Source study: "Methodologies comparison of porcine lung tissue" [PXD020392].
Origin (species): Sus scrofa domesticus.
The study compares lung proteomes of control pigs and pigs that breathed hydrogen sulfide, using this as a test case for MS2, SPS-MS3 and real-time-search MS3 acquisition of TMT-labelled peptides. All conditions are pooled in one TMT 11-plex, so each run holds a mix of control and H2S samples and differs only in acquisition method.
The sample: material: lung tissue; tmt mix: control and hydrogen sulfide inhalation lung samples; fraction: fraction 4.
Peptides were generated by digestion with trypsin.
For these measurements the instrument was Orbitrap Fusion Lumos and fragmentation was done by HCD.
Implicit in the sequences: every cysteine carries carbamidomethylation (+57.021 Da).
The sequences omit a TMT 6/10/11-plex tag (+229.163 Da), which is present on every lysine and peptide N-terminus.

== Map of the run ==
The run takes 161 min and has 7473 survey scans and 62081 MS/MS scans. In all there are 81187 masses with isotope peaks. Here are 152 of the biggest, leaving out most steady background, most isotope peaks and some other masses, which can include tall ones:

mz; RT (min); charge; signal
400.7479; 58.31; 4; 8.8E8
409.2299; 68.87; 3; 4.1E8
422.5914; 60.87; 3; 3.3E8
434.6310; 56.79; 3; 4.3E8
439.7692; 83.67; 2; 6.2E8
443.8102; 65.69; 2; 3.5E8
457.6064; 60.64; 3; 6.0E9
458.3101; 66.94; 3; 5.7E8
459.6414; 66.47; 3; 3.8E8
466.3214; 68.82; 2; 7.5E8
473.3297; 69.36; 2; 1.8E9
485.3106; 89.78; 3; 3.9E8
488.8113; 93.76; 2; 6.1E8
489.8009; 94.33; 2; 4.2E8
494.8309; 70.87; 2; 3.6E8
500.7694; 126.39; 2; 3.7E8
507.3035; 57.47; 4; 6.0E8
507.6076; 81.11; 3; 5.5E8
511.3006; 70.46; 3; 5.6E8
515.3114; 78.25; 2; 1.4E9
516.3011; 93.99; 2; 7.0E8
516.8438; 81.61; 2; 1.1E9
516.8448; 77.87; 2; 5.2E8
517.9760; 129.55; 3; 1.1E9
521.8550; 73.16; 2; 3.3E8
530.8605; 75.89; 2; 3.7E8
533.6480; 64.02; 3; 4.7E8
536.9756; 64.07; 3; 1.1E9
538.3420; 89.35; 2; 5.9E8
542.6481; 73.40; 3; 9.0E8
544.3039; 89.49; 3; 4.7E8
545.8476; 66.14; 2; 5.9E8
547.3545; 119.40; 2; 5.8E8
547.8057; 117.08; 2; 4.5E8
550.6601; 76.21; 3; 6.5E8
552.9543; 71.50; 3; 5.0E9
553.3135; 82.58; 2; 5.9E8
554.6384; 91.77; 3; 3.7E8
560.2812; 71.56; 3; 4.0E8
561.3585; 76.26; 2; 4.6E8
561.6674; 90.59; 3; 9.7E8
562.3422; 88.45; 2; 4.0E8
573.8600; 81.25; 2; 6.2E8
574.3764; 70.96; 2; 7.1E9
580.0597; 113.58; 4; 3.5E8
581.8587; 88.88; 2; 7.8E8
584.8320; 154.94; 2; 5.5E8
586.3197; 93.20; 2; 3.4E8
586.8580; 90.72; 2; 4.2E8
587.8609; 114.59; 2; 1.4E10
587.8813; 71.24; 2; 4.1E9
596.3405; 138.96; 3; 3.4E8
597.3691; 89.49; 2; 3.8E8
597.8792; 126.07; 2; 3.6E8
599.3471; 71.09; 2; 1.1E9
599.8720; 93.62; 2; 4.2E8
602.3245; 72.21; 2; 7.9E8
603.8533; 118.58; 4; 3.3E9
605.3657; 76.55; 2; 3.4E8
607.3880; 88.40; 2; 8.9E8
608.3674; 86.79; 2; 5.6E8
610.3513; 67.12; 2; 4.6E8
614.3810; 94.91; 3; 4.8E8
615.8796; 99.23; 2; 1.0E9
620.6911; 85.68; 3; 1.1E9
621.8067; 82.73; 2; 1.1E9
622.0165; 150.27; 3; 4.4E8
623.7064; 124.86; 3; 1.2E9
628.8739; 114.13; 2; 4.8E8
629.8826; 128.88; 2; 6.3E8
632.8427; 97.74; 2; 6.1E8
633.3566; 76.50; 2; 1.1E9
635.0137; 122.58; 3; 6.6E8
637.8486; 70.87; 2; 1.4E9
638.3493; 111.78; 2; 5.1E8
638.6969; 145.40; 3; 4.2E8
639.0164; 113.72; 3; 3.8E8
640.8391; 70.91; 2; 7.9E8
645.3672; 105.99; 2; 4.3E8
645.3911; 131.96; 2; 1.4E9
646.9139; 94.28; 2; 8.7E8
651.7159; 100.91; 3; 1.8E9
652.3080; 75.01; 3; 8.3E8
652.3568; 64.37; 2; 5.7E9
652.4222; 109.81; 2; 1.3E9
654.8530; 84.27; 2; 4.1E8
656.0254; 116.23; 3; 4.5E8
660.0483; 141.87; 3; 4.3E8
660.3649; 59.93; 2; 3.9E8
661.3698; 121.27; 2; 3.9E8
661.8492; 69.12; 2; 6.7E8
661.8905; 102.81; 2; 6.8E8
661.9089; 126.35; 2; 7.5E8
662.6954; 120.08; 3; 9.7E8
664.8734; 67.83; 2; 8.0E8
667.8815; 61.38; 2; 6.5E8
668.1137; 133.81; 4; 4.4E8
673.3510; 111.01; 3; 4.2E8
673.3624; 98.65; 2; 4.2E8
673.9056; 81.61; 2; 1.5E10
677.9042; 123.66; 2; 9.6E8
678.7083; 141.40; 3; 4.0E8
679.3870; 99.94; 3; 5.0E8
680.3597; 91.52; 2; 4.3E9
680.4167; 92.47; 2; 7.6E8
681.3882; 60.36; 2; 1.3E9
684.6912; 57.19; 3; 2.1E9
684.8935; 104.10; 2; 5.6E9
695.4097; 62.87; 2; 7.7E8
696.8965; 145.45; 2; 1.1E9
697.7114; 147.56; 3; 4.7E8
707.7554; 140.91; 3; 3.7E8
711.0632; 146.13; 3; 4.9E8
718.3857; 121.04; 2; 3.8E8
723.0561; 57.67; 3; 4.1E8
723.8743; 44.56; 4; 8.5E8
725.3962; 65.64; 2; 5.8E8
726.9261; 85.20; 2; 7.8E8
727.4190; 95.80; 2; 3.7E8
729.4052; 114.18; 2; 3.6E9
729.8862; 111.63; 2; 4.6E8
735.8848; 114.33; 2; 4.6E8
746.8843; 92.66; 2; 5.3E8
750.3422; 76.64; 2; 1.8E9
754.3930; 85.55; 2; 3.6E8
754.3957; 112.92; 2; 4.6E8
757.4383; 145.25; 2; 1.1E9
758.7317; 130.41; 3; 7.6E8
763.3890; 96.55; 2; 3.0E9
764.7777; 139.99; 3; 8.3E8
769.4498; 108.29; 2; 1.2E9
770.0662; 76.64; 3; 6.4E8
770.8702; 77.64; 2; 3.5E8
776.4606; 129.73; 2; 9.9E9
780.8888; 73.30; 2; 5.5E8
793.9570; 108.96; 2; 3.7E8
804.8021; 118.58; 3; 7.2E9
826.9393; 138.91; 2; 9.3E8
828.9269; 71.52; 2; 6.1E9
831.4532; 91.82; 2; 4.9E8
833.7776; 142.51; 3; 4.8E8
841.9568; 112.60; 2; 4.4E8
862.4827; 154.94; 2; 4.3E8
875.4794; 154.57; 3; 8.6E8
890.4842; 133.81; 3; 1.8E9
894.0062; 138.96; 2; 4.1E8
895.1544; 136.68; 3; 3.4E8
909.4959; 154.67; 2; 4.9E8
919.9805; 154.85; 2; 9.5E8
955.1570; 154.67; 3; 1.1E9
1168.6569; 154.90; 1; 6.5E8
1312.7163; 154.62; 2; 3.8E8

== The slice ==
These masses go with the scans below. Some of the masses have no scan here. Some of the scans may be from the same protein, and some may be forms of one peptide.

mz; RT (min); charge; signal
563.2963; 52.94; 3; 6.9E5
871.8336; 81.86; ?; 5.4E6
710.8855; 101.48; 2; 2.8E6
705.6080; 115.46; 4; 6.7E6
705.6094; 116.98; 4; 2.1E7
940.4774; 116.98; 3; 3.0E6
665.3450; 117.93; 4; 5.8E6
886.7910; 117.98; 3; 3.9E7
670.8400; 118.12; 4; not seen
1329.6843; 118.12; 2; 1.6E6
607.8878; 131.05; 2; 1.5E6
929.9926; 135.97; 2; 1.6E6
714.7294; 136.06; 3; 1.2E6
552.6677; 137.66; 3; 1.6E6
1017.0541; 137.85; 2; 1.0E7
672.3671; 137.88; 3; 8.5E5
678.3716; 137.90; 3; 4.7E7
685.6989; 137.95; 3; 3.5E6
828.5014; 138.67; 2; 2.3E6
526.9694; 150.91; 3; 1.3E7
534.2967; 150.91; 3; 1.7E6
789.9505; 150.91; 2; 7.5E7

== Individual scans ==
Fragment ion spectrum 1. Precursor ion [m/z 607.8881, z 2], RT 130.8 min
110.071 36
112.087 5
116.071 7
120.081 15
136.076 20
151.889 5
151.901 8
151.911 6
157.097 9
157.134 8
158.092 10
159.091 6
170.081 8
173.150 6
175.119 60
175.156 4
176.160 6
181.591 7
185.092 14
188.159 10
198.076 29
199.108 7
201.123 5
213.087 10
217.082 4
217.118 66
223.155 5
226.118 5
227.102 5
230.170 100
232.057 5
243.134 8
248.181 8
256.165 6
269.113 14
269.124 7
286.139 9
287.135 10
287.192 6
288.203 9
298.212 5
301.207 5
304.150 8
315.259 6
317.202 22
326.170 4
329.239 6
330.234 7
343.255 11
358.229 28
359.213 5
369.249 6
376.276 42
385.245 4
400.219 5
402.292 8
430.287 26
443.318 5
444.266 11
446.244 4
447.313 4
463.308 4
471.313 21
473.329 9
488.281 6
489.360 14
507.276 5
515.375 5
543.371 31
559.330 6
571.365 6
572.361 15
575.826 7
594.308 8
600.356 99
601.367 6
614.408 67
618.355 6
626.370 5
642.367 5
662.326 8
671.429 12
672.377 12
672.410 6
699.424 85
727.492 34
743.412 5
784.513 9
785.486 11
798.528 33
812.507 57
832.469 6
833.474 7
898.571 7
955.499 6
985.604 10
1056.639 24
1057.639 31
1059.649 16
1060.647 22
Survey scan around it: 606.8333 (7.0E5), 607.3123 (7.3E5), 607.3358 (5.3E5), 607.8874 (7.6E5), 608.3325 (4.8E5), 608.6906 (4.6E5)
Ions assigned:
y1	175.119
y4	488.281
y5	601.367
y6	672.410
y7	785.486
y8	898.571
b1	317.202
b2	430.287
b3	543.371
b4	614.408
b5	727.492
b6	798.528
y1-NH3	158.092
y2-NH3	287.135
y3-NH3	400.219
a2	402.292
a3	515.375
internal-AIA	256.165
internal-LLA	298.212
internal-LAIA	369.249
R-NH3 immonium	112.087
intact tag	230.170
Peptide matches: {"SLLAIAIER": "weak, 50%", "SLLAIALER": "weak, 50%"}
I/L variants: identical fragment masses.
Protein: Sphingosine 1-phosphate receptor 1 (S1PR1, A0A8D1ERA1)

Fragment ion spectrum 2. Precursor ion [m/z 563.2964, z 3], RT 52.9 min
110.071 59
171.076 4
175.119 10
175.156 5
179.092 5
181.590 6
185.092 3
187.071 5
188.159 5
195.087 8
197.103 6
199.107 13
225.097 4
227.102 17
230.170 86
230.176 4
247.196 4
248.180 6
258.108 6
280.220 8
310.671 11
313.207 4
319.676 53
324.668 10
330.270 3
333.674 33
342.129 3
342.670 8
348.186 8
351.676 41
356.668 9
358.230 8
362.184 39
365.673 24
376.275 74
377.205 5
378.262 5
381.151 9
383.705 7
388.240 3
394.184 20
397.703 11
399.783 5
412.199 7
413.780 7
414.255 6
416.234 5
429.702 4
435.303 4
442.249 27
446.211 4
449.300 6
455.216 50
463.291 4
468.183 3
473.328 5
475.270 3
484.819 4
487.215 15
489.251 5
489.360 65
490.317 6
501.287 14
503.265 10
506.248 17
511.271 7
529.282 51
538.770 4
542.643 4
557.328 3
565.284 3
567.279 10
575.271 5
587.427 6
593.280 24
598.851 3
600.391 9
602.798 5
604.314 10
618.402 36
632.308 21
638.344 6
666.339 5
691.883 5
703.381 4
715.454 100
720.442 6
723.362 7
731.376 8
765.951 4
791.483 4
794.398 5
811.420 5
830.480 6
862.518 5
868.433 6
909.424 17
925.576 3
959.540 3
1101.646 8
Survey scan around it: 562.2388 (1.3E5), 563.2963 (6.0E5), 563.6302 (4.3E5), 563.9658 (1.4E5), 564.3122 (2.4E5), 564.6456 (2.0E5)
Ions assigned:
y1	376.275
y2	489.360
y3	618.402
y4	715.454
y4(2+)	358.230
y5	830.480
b1	377.205
b2	506.248
b3	593.280
b4(2+)	365.673
b5(2+)	394.184
b6(2+)	429.702
b7(2+)	487.215
y3-H2O	600.391
b2-CH4SO	442.249
b3-CH4SO	529.282
b3-H2O	575.271
b4-CH4SO	666.339
b4-H2O(2+)	356.668
b5-CH4SO	723.362
b6-CH4SO	794.398
b7-CH4SO	909.424
a3	565.284
internal-DPE	342.129
internal-HGAD	381.151
internal-DPEL	455.216
H immonium	110.071
intact tag	230.170
Peptide matches: {"M[Oxidation]ESHGADPELK": "very strong, 99%"}
Protein: Hydroxysteroid dehydrogenase-like protein 2 (A0A8D1J0J6)
Looks chimeric with: SGEEVHGEAAEAPQKPR (4+, m/z 563.30): y1 175.119, b3 503.265, b4 632.308, b5 731.376, b6 868.433, y6 925.576

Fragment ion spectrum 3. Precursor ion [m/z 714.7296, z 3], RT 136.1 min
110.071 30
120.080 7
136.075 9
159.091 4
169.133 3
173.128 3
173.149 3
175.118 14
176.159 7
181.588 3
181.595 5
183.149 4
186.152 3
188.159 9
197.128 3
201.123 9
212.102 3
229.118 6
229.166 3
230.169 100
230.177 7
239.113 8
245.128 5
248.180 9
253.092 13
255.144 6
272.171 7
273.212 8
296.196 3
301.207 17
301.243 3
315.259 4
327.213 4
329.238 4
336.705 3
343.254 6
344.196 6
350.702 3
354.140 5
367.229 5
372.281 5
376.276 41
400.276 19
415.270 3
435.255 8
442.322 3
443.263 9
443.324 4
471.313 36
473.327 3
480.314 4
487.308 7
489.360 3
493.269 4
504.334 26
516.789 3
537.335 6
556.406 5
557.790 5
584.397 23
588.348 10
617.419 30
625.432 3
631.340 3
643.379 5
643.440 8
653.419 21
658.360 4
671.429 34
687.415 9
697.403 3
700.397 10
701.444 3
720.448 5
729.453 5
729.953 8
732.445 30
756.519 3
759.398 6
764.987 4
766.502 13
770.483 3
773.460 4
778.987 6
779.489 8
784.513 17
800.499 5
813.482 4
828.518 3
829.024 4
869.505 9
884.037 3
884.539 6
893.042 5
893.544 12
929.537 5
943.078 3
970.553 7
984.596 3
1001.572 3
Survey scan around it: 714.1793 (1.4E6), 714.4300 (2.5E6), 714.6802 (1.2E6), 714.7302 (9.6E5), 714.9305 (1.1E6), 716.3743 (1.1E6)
Ions assigned:
y1	175.118
y6	588.348
y7	687.415
y8	800.499
y9	929.537
b1	367.229
b2	480.314
b3	537.335
b4	700.397
b4(2+)	350.702
b5	813.482
b7(2+)	493.269
b8(2+)	557.790
y3-H2O	327.213
H immonium	110.071
Y immonium	136.075
intact tag	230.169
Peptide matches: {"HLGYLDGEVELVSGVVAR": "strong, 90%"}
Protein: Synaptic vesicle membrane protein VAT-1 homolog (VAT1, A0A8D0YLH0)

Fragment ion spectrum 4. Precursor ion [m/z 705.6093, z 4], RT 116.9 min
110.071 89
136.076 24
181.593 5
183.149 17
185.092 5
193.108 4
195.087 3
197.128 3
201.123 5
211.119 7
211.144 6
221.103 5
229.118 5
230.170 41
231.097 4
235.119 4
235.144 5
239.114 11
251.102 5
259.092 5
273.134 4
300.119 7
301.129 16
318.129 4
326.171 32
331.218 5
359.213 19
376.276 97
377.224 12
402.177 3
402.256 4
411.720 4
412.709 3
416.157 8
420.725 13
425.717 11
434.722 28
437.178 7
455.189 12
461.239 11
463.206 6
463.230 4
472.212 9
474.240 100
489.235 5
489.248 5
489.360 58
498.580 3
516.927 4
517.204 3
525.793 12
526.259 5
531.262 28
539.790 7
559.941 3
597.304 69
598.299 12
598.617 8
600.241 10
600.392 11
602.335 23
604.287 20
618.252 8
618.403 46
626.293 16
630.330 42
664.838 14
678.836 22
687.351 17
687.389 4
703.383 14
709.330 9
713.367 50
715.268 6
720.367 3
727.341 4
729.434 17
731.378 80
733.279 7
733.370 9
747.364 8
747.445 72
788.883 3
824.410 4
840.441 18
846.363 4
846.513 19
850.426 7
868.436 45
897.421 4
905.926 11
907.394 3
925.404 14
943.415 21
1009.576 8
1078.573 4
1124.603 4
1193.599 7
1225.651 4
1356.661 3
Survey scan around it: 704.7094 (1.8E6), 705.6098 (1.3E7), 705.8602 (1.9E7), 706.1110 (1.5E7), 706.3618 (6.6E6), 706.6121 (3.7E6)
Ions assigned:
y1	376.276
y2	489.360
y3	618.403
y4	747.445
y5	846.513
y6	1009.576
y7	1124.603
y8	1225.651
b1	359.213
b2	474.240
b3	531.262
b4	630.330
b5	731.378
b6	868.436
b6(2+)	434.722
b8	1078.573
b8(2+)	539.790
b9	1193.599
b9(2+)	597.304
b10	1356.661
b10(2+)	678.836
b11(2+)	747.364
b11(3+)	498.580
b14(2+)	905.926
b14(3+)	604.287
y3-H2O	600.392
y4-H2O	729.434
b5-H2O	713.367
b6-H2O	850.426
b6-H2O(2+)	425.717
b12-H2O(2+)	788.883
b14-NH3(2+)	897.421
a1	331.218
a4	602.335
a5	703.383
a6	840.441
internal-PI-CO	183.149
internal-VT	201.123
internal-TH-CO	211.119
internal-PI	211.144
internal-TH-H2O	221.103
internal-ID	229.118
internal-EE-CO	231.097
internal-HP	235.119
internal-TH	239.114
internal-EE	259.092
internal-YH-CO	273.134
internal-TTD-H2O	300.119
internal-YH	301.129
internal-TTD	318.129
internal-PID	326.171
internal-YHT	402.177
internal-DYH	416.157
internal-HTTD	455.189
internal-HPID	463.230
internal-PIDY	489.235
internal-DYHT	517.204
internal-PIDYH	626.293
internal-PIDYHT	727.341
H immonium	110.071
Y immonium	136.076
intact tag	230.170
Peptide matches: {"EN[Deamidated]GVTHPIDYHTTDYVEEIK": "very strong, 99%"}
Protein: Synaptic vesicle membrane protein VAT-1 homolog (VAT1, A0A8D0YLH0)

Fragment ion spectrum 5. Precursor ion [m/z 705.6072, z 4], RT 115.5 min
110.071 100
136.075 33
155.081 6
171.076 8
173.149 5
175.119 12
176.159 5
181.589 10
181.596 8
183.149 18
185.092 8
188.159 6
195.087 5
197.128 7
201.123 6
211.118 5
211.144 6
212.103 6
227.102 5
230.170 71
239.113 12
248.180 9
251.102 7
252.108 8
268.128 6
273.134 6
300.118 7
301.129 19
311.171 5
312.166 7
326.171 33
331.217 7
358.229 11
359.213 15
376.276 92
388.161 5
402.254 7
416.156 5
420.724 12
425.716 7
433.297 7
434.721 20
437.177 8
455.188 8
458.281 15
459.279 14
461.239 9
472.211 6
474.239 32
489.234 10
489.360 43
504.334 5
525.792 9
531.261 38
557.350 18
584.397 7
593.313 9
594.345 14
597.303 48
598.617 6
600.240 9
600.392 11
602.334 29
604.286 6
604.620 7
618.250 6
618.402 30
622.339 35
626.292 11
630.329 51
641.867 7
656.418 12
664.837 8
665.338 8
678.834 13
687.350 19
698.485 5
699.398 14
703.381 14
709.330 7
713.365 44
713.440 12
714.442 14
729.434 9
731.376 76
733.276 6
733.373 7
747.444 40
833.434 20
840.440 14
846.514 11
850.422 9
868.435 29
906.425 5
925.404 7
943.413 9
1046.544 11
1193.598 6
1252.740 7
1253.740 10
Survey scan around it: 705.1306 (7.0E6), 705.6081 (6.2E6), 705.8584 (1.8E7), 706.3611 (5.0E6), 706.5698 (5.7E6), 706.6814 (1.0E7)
Same precursor as scan 4. The peaks in common include scan 4's b9(2+), b10(2+), b14(3+), y1, y2, y3, y4 and y5.
Ions assigned:
y1	376.276
y2	489.360
y3	618.402
y4	747.444
y5	846.514
b1	359.213
b2	474.239
b3	531.261
b4	630.329
b5	731.376
b6	868.435
b6(2+)	434.721
b9	1193.598
b9(2+)	597.303
b10(2+)	678.834
b14(3+)	604.286
y3-H2O	600.392
y4-H2O	729.434
b5-H2O	713.365
b6-H2O	850.422
b6-H2O(2+)	425.716
a1	331.217
a4	602.334
a5	703.381
a6	840.440
internal-PI-CO	183.149
internal-VT	201.123
internal-TH-CO	211.118
internal-PI	211.144
internal-TH	239.113
internal-YH-CO	273.134
internal-YH	301.129
internal-PID	326.171
internal-DYH	416.156
internal-HTTD	455.188
internal-PIDY	489.234
internal-PIDYH	626.292
H immonium	110.071
Y immonium	136.075
intact tag	230.170
b14(3+) iso1	604.620
Peptide matches: {"EN[Deamidated]GVTHPIDYHTTDYVEEIK": "very strong, 99%"}
Protein: Synaptic vesicle membrane protein VAT-1 homolog (VAT1, A0A8D0YLH0)

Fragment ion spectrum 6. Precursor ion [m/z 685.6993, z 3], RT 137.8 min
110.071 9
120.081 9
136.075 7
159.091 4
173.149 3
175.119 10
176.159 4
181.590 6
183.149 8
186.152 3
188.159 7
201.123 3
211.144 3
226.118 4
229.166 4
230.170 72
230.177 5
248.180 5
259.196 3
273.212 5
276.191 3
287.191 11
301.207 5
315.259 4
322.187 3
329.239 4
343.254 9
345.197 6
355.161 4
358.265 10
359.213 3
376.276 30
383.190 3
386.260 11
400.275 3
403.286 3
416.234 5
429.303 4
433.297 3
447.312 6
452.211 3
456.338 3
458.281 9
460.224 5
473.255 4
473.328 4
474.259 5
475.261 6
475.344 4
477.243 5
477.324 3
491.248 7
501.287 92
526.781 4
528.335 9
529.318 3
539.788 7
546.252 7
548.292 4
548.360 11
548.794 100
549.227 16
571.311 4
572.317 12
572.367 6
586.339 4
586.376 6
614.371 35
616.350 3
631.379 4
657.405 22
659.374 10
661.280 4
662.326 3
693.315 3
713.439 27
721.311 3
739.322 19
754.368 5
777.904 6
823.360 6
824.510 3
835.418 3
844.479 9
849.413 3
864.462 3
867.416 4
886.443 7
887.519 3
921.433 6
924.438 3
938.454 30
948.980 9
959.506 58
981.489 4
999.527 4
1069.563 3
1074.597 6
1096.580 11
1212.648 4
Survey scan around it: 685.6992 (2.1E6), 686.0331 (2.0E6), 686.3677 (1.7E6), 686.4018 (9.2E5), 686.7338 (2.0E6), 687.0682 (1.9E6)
Ions assigned:
y1	376.276
y2	447.312
y3	548.360
y7	886.443
y8	999.527
y9	1096.580
y9(2+)	548.794
y13(2+)	777.904
y14(2+)	835.418
b1	287.191
b2	386.260
b3	501.287
b4	614.371
b5	713.439
b6	844.479
b7	959.506
y2-H2O	429.303
y9-H2O(2+)	539.788
a1	259.196
a2	358.265
a4	586.376
internal-PL-CO	183.149
internal-PL	211.144
internal-DPLG	383.190
internal-PLGGSD[Cation:Na]	549.227
intact tag	230.170
Peptide matches: {"GVDIVMDPLGGSDTAK, carrying a sodium ion in place of a proton (+21.982 Da) at an undetermined site": "strong, 90%"}
Protein: Synaptic vesicle membrane protein VAT-1 homolog (VAT1, A0A8D0YLH0)

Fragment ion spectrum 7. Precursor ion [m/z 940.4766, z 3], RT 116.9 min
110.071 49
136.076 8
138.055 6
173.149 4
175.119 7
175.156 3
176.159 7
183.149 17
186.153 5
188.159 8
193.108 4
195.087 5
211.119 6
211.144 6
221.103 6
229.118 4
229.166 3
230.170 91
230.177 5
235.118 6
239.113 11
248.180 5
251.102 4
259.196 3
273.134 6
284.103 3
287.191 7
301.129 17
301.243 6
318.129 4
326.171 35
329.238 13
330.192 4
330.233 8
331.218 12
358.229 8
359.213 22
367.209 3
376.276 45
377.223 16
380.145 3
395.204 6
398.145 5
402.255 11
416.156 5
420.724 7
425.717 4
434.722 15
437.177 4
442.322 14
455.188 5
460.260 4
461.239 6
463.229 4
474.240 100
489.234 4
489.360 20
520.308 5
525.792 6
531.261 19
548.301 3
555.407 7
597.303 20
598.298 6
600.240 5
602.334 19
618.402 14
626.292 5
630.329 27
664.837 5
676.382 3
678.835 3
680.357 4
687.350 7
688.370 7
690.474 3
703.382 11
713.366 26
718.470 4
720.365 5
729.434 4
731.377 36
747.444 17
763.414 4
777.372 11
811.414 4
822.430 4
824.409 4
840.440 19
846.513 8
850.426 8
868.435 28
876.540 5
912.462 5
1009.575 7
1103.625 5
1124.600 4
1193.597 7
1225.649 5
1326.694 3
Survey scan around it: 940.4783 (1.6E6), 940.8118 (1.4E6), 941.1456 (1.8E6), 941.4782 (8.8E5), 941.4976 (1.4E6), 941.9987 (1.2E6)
Same neutral mass as scan 4, at another charge and at about the same time. Recurring here: scan 4's y1, y2, y3, y4, y5, y6, y7 and y8.
Ions assigned:
y1	376.276
y2	489.360
y3	618.402
y4	747.444
y5	846.513
y6	1009.575
y7	1124.600
y8	1225.649
y9	1326.694
b1	359.213
b2	474.240
b3	531.261
b4	630.329
b5	731.377
b6	868.435
b6(2+)	434.722
b9	1193.597
b9(2+)	597.303
b10(2+)	678.835
y4-H2O	729.434
b5-H2O	713.366
b6-H2O	850.426
b6-H2O(2+)	425.717
a1	331.218
a4	602.334
a5	703.382
a6	840.440
internal-PI-CO	183.149
internal-TH-CO	211.119
internal-PI	211.144
internal-TH-H2O	221.103
internal-ID	229.118
internal-HP	235.118
internal-TH	239.113
internal-YH-CO	273.134
internal-YH	301.129
internal-TTD	318.129
internal-PID	326.171
internal-TDY	380.145
internal-GVTH	395.204
internal-DYH	416.156
internal-HTTD	455.188
internal-HPID	463.229
internal-PIDY	489.234
internal-PIDYH	626.292
H immonium	110.071
Y immonium	136.076
intact tag	230.170
Peptide matches: {"EN[Deamidated]GVTHPIDYHTTDYVEEIK": "very strong, 99%"}
Protein: Synaptic vesicle membrane protein VAT-1 homolog (VAT1, A0A8D0YLH0)

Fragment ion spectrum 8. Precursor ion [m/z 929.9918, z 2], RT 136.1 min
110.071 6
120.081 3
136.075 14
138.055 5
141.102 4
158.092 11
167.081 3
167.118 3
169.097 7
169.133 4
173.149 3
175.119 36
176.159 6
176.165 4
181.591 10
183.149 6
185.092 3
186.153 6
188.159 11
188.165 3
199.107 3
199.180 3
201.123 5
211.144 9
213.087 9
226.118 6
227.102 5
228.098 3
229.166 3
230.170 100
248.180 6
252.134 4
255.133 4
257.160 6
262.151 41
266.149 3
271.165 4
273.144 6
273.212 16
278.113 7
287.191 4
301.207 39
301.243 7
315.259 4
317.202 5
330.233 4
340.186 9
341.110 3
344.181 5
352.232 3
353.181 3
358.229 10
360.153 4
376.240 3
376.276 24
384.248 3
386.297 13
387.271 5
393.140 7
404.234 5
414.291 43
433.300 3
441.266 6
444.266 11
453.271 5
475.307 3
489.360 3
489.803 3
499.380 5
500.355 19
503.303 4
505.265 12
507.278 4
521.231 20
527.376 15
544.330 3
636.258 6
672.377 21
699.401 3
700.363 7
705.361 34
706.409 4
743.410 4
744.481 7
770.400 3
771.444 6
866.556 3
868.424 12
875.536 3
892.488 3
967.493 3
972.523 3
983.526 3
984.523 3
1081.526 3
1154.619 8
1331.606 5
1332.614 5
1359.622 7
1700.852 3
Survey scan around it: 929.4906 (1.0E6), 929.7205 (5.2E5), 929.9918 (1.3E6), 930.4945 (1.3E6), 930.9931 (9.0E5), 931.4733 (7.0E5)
Ions assigned:
y1	175.119
y3	387.271
y4	500.355
y7	892.488
y9	1154.619
b1	317.202
b2	404.234
b3	503.303
b5	705.361
b6	868.424
b7	967.493
b8	1081.526
b10	1359.622
y1-NH3	158.092
y2-NH3	257.160
a2	376.240
a3	475.307
internal-NYD	393.140
internal-YDII	505.265
Y immonium	136.075
intact tag	230.170
Peptide matches: {"SSVSDYVNYDIIVR": "very strong, 99%"}
Protein: Sphingosine 1-phosphate receptor 1 (S1PR1, A0A8D1ERA1)
Looks chimeric with: ALLPLELQDDGSDSR (2+, m/z 929.49): y2 262.151, b2 414.291, y5 521.231, b3 527.376, y6 636.258, b6 866.556, y12 1331.606

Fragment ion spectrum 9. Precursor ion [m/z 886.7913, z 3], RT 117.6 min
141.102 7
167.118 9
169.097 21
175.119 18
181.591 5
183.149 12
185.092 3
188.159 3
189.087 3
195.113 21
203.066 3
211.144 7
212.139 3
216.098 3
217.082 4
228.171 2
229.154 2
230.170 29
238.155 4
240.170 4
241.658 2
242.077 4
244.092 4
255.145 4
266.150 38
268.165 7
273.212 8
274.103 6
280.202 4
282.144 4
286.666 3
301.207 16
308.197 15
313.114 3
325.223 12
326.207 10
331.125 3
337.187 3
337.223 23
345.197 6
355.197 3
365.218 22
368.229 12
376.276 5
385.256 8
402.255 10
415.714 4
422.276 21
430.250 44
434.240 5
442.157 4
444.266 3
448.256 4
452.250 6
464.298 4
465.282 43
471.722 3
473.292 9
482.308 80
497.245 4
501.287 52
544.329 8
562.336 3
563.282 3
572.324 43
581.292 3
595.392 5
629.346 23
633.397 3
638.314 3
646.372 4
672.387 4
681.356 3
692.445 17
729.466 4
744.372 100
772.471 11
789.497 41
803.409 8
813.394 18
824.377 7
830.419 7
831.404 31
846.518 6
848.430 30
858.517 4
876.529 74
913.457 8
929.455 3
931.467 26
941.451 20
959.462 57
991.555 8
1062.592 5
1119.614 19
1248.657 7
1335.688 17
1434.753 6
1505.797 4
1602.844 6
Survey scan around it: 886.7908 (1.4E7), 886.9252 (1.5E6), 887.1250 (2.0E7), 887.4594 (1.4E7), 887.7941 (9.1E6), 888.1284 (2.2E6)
Ions assigned:
y1	175.119
y3	385.256
y4	482.308
y4(2+)	241.658
y5	595.392
y6	692.445
y7	789.497
y8	876.529
y9	991.555
y10	1062.592
y11	1119.614
y12	1248.657
y13	1335.688
y14	1434.753
y15	1505.797
y16	1602.844
b1	301.207
b2	430.250
b3	501.287
b4	572.324
b5	629.346
b6	744.372
b7	831.404
b8	959.462
y3-NH3	368.229
y4-H2O	464.298
y4-NH3	465.282
y7-NH3	772.471
y8-H2O	858.517
b7-H2O	813.394
b8-H2O	941.451
a1	273.212
a2	402.255
a3	473.292
a4	544.329
a7	803.409
a8	931.467
internal-PA-CO	141.102
internal-PP-CO	167.118
internal-PA	169.097
internal-PL-CO	183.149
internal-SP	185.092
internal-SE-CO	189.087
internal-PP	195.113
internal-DS	203.066
internal-PL	211.144
internal-SQ	216.098
internal-SE	217.082
internal-AGD	244.092
internal-PPA	266.150
internal-PAV	268.165
internal-SEG	274.103
internal-SPP	282.144
internal-PPL	308.197
internal-DSQ-H2O	313.114
internal-DSQ	331.125
internal-PAVS	355.197
internal-PPAV	365.218
internal-PPAVS	452.250
internal-PPAVSE	581.292
intact tag	230.170
Peptide matches: {"AEAAGDSQPPAVSEGADSPPLPPLR": "very strong, 99%"}
Protein: Synaptic vesicle membrane protein VAT-1 homolog (VAT1, A0A8D0YLH0)

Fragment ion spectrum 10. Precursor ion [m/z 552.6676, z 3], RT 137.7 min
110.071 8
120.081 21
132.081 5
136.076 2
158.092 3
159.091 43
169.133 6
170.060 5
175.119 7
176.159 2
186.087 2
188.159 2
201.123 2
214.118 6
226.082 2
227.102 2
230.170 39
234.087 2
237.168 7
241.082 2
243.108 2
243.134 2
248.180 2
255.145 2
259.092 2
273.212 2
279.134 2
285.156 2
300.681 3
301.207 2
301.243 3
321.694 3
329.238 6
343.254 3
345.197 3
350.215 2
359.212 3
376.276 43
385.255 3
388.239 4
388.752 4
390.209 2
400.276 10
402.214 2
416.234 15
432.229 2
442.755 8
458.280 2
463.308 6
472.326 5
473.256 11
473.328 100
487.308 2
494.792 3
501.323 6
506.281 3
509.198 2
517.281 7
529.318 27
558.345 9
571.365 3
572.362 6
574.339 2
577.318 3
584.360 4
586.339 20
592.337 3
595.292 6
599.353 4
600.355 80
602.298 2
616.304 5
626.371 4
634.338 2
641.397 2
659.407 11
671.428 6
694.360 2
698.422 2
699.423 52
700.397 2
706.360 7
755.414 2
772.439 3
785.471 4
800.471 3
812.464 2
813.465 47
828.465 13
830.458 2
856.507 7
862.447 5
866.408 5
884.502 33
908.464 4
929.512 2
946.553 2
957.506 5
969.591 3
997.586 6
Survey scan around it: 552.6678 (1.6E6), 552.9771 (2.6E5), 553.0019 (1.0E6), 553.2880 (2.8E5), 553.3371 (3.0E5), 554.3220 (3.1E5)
Ions assigned:
y1	376.276
y2	473.328
y2(2+)	237.168
y3	659.407
b2	416.234
b3	529.318
b4	600.355
b5	699.423
b6	813.465
b7	884.502
b8	997.586
y3-H2O	641.397
y3-NH3(2+)	321.694
a2	388.239
a3	501.323
a4	572.362
a5	671.428
a6	785.471
a7	856.507
a8	969.591
internal-NA-CO	158.092
internal-NA	186.087
internal-VN	214.118
internal-EI	243.134
internal-AVN	285.156
W immonium	159.091
intact tag	230.170
Peptide matches: {"GEIAVNALWPK": "very strong, 99%"}
Protein: Hydroxysteroid dehydrogenase-like protein 2 (A0A8D1J0J6)

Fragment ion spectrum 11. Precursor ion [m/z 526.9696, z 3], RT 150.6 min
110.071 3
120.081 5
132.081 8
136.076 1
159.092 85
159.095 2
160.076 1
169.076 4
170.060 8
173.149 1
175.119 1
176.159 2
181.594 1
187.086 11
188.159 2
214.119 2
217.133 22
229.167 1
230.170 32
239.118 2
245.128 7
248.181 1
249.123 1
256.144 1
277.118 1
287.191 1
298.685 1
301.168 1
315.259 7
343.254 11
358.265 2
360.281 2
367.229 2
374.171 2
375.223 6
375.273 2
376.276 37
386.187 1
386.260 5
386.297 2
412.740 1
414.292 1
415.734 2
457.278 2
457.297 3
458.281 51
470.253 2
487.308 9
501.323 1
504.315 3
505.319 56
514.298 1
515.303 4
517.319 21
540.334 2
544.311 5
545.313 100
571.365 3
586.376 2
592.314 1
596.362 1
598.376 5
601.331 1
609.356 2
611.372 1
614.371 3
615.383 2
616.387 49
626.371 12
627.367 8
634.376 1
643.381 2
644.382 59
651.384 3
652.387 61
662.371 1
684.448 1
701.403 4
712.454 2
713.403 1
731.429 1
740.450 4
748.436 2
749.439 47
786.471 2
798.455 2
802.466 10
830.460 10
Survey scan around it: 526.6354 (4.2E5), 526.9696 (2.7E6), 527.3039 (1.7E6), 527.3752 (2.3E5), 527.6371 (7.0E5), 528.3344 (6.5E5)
Ions assigned:
y1	376.276
y2	505.319
y3	652.387
y4	749.439
y4(2+)	375.223
b1	343.254
b2	458.281
b3	545.313
b4	644.382
b5	830.460
y1-H2O	358.265
y2-H2O	487.308
y3-H2O	634.376
y4-H2O	731.429
b4-H2O	626.371
a1	315.259
a3	517.319
a4	616.387
a5	802.466
internal-PF-CO	217.133
internal-PF	245.128
internal-FE-CO	249.123
internal-FE	277.118
internal-PFE	374.171
F immonium	120.081
W immonium	159.092
intact tag	230.170
Peptide matches: {"IDSVWPFEK": "very strong, 99%"}
Protein: Synaptic vesicle membrane protein VAT-1 homolog (VAT1, A0A8D0YLH0)

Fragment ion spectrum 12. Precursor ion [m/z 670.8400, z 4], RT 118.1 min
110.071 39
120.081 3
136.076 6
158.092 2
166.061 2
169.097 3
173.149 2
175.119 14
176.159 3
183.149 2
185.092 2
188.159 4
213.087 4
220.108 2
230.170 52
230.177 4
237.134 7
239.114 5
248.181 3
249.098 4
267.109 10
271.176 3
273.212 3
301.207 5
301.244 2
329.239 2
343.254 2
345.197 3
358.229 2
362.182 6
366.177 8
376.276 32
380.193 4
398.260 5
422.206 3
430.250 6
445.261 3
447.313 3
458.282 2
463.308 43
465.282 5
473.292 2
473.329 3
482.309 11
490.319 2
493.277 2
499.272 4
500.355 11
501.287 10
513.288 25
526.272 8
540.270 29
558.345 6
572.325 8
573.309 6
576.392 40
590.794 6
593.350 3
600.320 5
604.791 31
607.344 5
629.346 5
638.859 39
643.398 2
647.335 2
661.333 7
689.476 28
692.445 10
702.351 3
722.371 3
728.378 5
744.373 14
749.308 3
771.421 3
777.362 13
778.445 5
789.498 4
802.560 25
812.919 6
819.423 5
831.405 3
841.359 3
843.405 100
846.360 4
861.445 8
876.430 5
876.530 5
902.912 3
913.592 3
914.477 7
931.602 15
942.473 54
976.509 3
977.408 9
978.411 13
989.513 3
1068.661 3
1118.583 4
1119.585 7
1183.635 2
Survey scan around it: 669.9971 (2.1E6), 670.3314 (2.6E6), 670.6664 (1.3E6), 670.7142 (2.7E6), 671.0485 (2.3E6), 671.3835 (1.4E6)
Ions assigned:
y1	175.119
y4	482.309
y6	692.445
y7	789.498
y8	876.530
y16(2+)	812.919
y17(2+)	861.445
b1	301.207
b2	430.250
b3	501.287
b4	572.325
b5	629.346
b6	744.373
b7	831.405
y1-NH3	158.092
y2-NH3	271.176
y4-NH3	465.282
a1	273.212
a3	473.292
intact tag	230.170
Peptide matches: {"AEAAGDSQPPAVSEGADSPPLPPLR plus a sodium ion in place of a proton (+21.982 Da), site not determined": "weak, 40%"}
Protein: Synaptic vesicle membrane protein VAT-1 homolog (VAT1, A0A8D0YLH0), if the peptide is right

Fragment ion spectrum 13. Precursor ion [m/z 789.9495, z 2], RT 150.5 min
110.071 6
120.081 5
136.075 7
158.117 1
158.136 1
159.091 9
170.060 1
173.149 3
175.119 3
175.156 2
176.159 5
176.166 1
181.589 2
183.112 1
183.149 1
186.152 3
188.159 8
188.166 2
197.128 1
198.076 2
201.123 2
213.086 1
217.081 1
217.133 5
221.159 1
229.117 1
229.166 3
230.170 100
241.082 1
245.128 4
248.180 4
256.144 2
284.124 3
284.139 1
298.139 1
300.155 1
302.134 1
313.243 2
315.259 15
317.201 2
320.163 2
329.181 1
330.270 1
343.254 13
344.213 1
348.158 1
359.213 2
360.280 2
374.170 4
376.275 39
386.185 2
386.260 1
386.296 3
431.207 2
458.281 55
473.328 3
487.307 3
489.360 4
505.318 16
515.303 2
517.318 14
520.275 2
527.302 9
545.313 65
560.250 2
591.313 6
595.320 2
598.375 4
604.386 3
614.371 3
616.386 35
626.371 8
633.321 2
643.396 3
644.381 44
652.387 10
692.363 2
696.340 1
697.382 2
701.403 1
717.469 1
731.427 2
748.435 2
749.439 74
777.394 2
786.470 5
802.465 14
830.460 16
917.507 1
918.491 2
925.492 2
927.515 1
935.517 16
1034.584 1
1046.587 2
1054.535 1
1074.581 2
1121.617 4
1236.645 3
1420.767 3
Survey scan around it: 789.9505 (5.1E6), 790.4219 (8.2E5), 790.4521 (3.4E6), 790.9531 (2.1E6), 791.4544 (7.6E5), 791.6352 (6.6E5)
Same neutral mass as scan 11, in a different charge state and at about the same time. Recurring here: scan 11's b2, b3, b4, b5, y1, y2, y3 and y4.
Ions assigned:
y1	376.275
y2	505.318
y3	652.387
y4	749.439
y5	935.517
y6	1034.584
y7	1121.617
y8	1236.645
b1	343.254
b2	458.281
b3	545.313
b4	644.381
b5	830.460
b6	927.515
b7	1074.581
y2-H2O	487.307
y4-H2O	731.427
y5-H2O	917.507
y5-NH3	918.491
b3-H2O	527.302
b4-H2O	626.371
a1	315.259
a3	517.318
a4	616.386
a5	802.465
a7	1046.587
internal-PF-CO	217.133
internal-PF	245.128
internal-WP-CO	256.144
internal-DSV-H2O	284.124
internal-WP	284.139
internal-DSV	302.134
internal-PFE	374.170
internal-WPF	431.207
internal-WPFE	560.250
F immonium	120.081
W immonium	159.091
intact tag	230.170
Peptide matches: {"IDSVWPFEK": "very strong, 99%"}
Protein: Synaptic vesicle membrane protein VAT-1 homolog (VAT1, A0A8D0YLH0)

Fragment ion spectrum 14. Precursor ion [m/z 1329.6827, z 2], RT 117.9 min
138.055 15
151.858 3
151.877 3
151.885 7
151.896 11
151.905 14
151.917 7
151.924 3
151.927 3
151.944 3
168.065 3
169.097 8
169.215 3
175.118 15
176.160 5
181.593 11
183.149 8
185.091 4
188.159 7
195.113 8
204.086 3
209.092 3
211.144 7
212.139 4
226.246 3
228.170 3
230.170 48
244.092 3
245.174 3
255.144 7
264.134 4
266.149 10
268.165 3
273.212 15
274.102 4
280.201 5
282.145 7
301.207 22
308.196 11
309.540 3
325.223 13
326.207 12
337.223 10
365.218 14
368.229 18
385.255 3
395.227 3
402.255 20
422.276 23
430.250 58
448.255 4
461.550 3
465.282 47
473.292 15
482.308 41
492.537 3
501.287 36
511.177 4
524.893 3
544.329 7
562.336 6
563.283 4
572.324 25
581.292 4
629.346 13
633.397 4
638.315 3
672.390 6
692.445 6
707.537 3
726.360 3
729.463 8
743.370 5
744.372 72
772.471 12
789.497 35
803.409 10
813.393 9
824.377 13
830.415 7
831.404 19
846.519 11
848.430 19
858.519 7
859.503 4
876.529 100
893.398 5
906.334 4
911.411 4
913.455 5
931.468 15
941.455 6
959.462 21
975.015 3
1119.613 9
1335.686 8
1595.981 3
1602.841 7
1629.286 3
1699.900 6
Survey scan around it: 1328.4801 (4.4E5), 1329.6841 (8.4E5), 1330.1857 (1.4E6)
Same neutral mass as scan 9, at another charge and at about the same time. Shared peaks include that scan's y3, y4, y6, y7, y8, y11, y13 and y16.
Ions assigned:
y1	175.118
y3	385.255
y4	482.308
y6	692.445
y7	789.497
y8	876.529
y11	1119.613
y13	1335.686
y16	1602.841
y17	1699.900
b1	301.207
b2	430.250
b3	501.287
b4	572.324
b5	629.346
b6	744.372
b7	831.404
b8	959.462
y3-NH3	368.229
y4-NH3	465.282
y7-NH3	772.471
y8-H2O	858.519
y8-NH3	859.503
b6-H2O	726.360
b7-H2O	813.393
b8-H2O	941.455
a1	273.212
a2	402.255
a3	473.292
a4	544.329
a7	803.409
a8	931.468
internal-PA	169.097
internal-PL-CO	183.149
internal-SP	185.091
internal-PP	195.113
internal-PL	211.144
internal-AGD	244.092
internal-SPP-H2O	264.134
internal-PPA	266.149
internal-PAV	268.165
internal-SEG	274.102
internal-SPP	282.145
internal-PPL	308.196
internal-PPAV	365.218
internal-SPPL	395.227
internal-PPAVSE	581.292
intact tag	230.170
Peptide matches: {"AEAAGDSQPPAVSEGADSPPLPPLR": "very strong, 99%"}
Protein: Synaptic vesicle membrane protein VAT-1 homolog (VAT1, A0A8D0YLH0)

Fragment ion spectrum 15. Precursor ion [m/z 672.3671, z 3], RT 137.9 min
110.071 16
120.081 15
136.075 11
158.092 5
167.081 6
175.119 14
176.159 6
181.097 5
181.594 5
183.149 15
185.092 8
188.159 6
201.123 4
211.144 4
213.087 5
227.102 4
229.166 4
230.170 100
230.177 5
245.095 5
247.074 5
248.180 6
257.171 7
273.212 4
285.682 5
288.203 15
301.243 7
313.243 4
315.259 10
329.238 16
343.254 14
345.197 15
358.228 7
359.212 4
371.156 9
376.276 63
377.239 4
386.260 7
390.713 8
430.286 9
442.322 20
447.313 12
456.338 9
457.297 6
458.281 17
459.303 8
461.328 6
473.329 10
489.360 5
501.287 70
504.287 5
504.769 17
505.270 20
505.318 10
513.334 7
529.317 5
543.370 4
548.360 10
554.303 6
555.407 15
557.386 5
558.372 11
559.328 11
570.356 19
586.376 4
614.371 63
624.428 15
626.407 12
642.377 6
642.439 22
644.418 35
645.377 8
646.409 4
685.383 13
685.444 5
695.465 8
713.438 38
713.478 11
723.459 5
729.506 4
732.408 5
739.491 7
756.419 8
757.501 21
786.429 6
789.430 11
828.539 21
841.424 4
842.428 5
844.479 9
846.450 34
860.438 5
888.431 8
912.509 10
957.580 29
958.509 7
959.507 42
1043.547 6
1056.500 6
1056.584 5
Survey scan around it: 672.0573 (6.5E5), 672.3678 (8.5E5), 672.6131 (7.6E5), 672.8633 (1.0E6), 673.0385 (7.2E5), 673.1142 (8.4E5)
Compared with scan 6, this peptide measures about 40.00 Da lighter. Shared peaks include scan 6's b3, b4, b5, b6, b7, y1, y2 and y3. Shifted by that mass: scan 6's y7 to 846.450, y9 to 1056.584.
Ions assigned:
y1	376.276
y2	447.313
y3	548.360
y4	645.377
y5	732.408
y6	789.430
y7	846.450
y9	1056.584
b2	386.260
b3	501.287
b4	614.371
b5	713.438
b6	844.479
b7	959.507
y2-NH3	430.286
a4	586.376
a5	685.444
intact tag	230.170
Peptide matches: {"GVDIVMDPLGGSD[Dehydrated]TAK": "weak, 50%", "GVDIVMDPLGGS[Dehydrated]DTAK": "very weak, 35%"}
The doubt is over which residue is modified.
Protein: Synaptic vesicle membrane protein VAT-1 homolog (VAT1, A0A8D0YLH0)

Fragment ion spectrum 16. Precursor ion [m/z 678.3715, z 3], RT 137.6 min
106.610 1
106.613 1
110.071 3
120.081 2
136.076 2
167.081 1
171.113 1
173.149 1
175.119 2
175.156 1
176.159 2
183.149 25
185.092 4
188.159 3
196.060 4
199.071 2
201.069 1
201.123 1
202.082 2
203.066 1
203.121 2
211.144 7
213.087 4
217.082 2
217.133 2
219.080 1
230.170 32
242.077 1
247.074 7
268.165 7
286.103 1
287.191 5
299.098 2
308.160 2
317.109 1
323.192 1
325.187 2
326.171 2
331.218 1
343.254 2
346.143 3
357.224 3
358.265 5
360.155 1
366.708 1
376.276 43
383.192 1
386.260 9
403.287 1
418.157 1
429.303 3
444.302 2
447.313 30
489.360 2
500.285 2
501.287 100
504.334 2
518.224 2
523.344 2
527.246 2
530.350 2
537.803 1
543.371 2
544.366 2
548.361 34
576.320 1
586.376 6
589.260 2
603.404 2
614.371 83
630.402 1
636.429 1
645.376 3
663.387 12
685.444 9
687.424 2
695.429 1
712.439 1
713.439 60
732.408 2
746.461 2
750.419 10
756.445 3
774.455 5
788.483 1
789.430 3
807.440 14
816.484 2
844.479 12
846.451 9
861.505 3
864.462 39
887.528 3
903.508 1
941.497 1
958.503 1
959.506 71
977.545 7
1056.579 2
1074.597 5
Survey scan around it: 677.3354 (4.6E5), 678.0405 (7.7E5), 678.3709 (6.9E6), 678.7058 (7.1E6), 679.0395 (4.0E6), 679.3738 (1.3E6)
Against scan 6, the neutral mass is about 21.98 Da lighter. Recurring here: scan 6's b3, b4, b5, b6, b7, y1, y2 and y3. Moved by the same mass, divided by the ion's charge: that scan's y7 to 864.462, y8 to 977.545, y9 to 1074.597, y9(2+) to 537.803.
Ions assigned:
y1	376.276
y2	447.313
y3	548.361
y4	663.387
y5	750.419
y6	807.440
y7	864.462
y8	977.545
y9	1074.597
y9(2+)	537.803
b1	287.191
b2	386.260
b3	501.287
b4	614.371
b5	713.439
b6	844.479
b7	959.506
y2-H2O	429.303
y3-H2O	530.350
y4-H2O	645.376
y4-H2O(2+)	323.192
y5-H2O	732.408
y5-H2O(2+)	366.708
y6-H2O	789.430
y7-H2O	846.451
b5-H2O	695.429
b7-H2O	941.497
a2	358.265
a4	586.376
a5	685.444
a6	816.484
internal-LG	171.113
internal-PL-CO	183.149
internal-DP-CO	185.092
internal-DT-H2O	199.071
internal-GGS	202.082
internal-SD	203.066
internal-PL	211.144
internal-DP	213.087
internal-DT	217.082
internal-MD-CO	219.080
internal-MD	247.074
internal-PLG	268.165
internal-GGSD	317.109
internal-PLGG	325.187
internal-DPL	326.171
internal-VMD	346.143
internal-DPLG	383.192
internal-PLGGSD	527.246
intact tag	230.170
Peptide matches: {"GVDIVMDPLGGSDTAK": "very strong, 99%"}
Protein: Synaptic vesicle membrane protein VAT-1 homolog (VAT1, A0A8D0YLH0)

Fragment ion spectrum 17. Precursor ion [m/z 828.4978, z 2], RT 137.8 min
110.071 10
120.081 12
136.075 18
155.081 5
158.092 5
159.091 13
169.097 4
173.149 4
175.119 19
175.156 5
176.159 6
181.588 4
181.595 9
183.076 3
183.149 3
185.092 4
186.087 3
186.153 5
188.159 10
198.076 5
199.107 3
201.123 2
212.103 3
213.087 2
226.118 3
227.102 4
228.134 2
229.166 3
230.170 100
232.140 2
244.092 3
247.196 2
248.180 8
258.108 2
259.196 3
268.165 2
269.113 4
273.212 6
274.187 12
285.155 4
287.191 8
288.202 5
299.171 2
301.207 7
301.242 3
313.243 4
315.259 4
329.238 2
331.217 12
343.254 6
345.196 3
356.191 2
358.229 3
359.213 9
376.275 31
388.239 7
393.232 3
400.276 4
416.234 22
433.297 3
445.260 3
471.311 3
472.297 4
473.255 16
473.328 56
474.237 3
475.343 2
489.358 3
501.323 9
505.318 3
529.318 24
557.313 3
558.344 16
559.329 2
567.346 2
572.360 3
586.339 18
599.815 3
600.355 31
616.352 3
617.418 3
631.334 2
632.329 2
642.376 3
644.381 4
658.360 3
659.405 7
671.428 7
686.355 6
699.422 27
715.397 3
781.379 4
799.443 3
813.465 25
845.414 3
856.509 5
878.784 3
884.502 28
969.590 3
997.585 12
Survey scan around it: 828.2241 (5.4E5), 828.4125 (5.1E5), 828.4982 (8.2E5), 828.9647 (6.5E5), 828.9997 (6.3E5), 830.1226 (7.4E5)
Same neutral mass as scan 10, in a different charge state and at about the same time. Shared peaks include scan 10's b4, b5, b6, b7, b8, y1, y2 and y3.
Ions assigned:
y1	376.275
y2	473.328
y3	659.405
b1	287.191
b2	416.234
b3	529.318
b4	600.355
b5	699.422
b6	813.465
b7	884.502
b8	997.585
y3-NH3	642.376
a1	259.196
a2	388.239
a3	501.323
a4	572.360
a5	671.428
a7	856.509
a8	969.590
internal-AVN	285.155
internal-NAL	299.171
internal-AVNA	356.191
W immonium	159.091
intact tag	230.170
Peptide matches: {"GEIAVNALWPK": "very strong, 99%"}
Protein: Hydroxysteroid dehydrogenase-like protein 2 (A0A8D1J0J6)

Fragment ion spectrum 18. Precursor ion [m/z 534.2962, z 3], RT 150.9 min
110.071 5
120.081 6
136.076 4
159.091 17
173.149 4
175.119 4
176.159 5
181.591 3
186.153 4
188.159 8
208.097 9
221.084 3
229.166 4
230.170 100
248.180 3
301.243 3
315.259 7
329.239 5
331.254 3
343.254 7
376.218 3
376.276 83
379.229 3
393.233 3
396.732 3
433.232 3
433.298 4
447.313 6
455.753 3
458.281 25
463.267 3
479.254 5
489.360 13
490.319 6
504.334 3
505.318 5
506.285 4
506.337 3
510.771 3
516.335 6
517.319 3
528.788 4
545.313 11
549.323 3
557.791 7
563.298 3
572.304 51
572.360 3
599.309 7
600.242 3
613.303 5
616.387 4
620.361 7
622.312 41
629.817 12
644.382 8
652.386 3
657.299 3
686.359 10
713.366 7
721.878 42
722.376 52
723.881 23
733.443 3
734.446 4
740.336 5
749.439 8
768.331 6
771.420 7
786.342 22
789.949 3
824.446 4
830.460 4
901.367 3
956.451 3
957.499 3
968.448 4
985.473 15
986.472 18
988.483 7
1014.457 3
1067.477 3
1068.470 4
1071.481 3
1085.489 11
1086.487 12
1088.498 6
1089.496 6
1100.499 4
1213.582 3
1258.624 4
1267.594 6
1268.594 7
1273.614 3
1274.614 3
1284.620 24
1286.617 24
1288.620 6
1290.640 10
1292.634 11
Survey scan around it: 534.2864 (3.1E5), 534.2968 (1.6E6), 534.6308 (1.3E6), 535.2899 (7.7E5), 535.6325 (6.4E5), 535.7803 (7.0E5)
Ions assigned: none
Peptide matches: unidentified

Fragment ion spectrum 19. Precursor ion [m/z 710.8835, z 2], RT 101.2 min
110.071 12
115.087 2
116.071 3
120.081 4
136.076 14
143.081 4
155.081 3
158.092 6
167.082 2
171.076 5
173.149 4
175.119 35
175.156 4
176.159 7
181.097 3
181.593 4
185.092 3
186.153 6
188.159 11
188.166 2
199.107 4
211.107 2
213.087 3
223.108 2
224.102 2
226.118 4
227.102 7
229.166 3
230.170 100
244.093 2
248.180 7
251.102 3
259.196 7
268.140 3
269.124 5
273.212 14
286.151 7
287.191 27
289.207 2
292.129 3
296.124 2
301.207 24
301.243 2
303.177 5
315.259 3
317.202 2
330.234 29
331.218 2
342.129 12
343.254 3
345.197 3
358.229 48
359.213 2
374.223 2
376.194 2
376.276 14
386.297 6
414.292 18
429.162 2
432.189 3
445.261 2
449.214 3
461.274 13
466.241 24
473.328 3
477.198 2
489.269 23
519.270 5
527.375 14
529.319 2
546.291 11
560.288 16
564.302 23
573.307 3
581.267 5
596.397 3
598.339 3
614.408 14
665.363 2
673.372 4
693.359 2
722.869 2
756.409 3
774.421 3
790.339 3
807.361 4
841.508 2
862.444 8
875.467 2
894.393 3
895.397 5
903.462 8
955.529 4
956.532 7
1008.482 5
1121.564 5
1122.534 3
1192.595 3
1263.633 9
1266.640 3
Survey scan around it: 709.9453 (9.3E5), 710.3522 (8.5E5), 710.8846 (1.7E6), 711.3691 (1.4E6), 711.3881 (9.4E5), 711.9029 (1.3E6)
Ions assigned:
y1	175.119
y2	303.177
y3	466.241
y4	581.267
y6	807.361
y7	894.393
b1	301.207
b2	414.292
b3	527.375
b4	614.408
b7	955.529
y1-NH3	158.092
y2-NH3	286.151
y3-NH3	449.214
y6-NH3	790.339
b4-H2O	596.397
a1	273.212
a2	386.297
internal-PED	342.129
internal-SPED	429.162
Y immonium	136.076
intact tag	230.170
Peptide matches: {"ALLSPEDYQR": "very strong, 99%"}
Protein: RanBP-type and C3HC4-type zinc finger-containing protein 1 (A0A8D1DJ02)

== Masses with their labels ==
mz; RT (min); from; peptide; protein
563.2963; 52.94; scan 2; M[Oxidation]ESHGADPELK; Hydroxysteroid dehydrogenase-like protein 2 (A0A8D1J0J6)
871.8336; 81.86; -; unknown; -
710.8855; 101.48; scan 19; ALLSPEDYQR; RanBP-type and C3HC4-type zinc finger-containing protein 1 (A0A8D1DJ02)
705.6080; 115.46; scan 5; EN[Deamidated]GVTHPIDYHTTDYVEEIK; VAT1
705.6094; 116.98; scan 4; EN[Deamidated]GVTHPIDYHTTDYVEEIK; VAT1
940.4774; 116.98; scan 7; EN[Deamidated]GVTHPIDYHTTDYVEEIK; VAT1
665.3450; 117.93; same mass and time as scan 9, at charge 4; AEAAGDSQPPAVSEGADSPPLPPLR; VAT1
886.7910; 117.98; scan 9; AEAAGDSQPPAVSEGADSPPLPPLR; VAT1
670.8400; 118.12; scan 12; AEAAGDSQPPAVSEGADSPPLPPLR + a sodium ion in place of a proton (+21.982 Da) (site open) (only a guess); VAT1, if the peptide is right
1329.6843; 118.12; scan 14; AEAAGDSQPPAVSEGADSPPLPPLR; VAT1
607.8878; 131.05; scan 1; SLLAIAIER (I or L uncertain); S1PR1
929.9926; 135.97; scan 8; SSVSDYVNYDIIVR; S1PR1
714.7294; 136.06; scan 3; HLGYLDGEVELVSGVVAR; VAT1
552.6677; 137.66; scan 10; GEIAVNALWPK; Hydroxysteroid dehydrogenase-like protein 2 (A0A8D1J0J6)
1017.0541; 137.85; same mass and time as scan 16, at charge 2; GVDIVMDPLGGSDTAK; VAT1
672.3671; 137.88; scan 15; GVDIVMDPLGGSD[Dehydrated]TAK (site uncertain); VAT1
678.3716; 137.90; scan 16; GVDIVMDPLGGSDTAK; VAT1
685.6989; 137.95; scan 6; GVDIVMDPLGGSDTAK with a sodium ion in place of a proton (+21.982 Da) (unlocalised); VAT1
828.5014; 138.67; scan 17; GEIAVNALWPK; Hydroxysteroid dehydrogenase-like protein 2 (A0A8D1J0J6)
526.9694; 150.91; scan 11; IDSVWPFEK; VAT1
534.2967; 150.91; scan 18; unknown; -
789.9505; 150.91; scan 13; IDSVWPFEK; VAT1

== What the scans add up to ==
- Scans 1 and 8: 2 peptides of Sphingosine 1-phosphate receptor 1 (S1PR1, A0A8D1ERA1). These scans cover residues 14-27 and 134-142 of its 382 residues.
- Scans 2, 10 and 17: 2 peptides of Hydroxysteroid dehydrogenase-like protein 2 (A0A8D1J0J6). These scans cover residues 349-359 and 446-456 of its 504 residues.
- Scans 3, 4, 5, 6, 7, 9, 11, 13, 14, 15 and 16: 5 peptides of Synaptic vesicle membrane protein VAT-1 homolog (VAT1, A0A8D0YLH0). These scans cover residues 32-56, 238-257, 263-278, 334-351 and 365-373 of its 400 residues. Scan 12 may belong here too.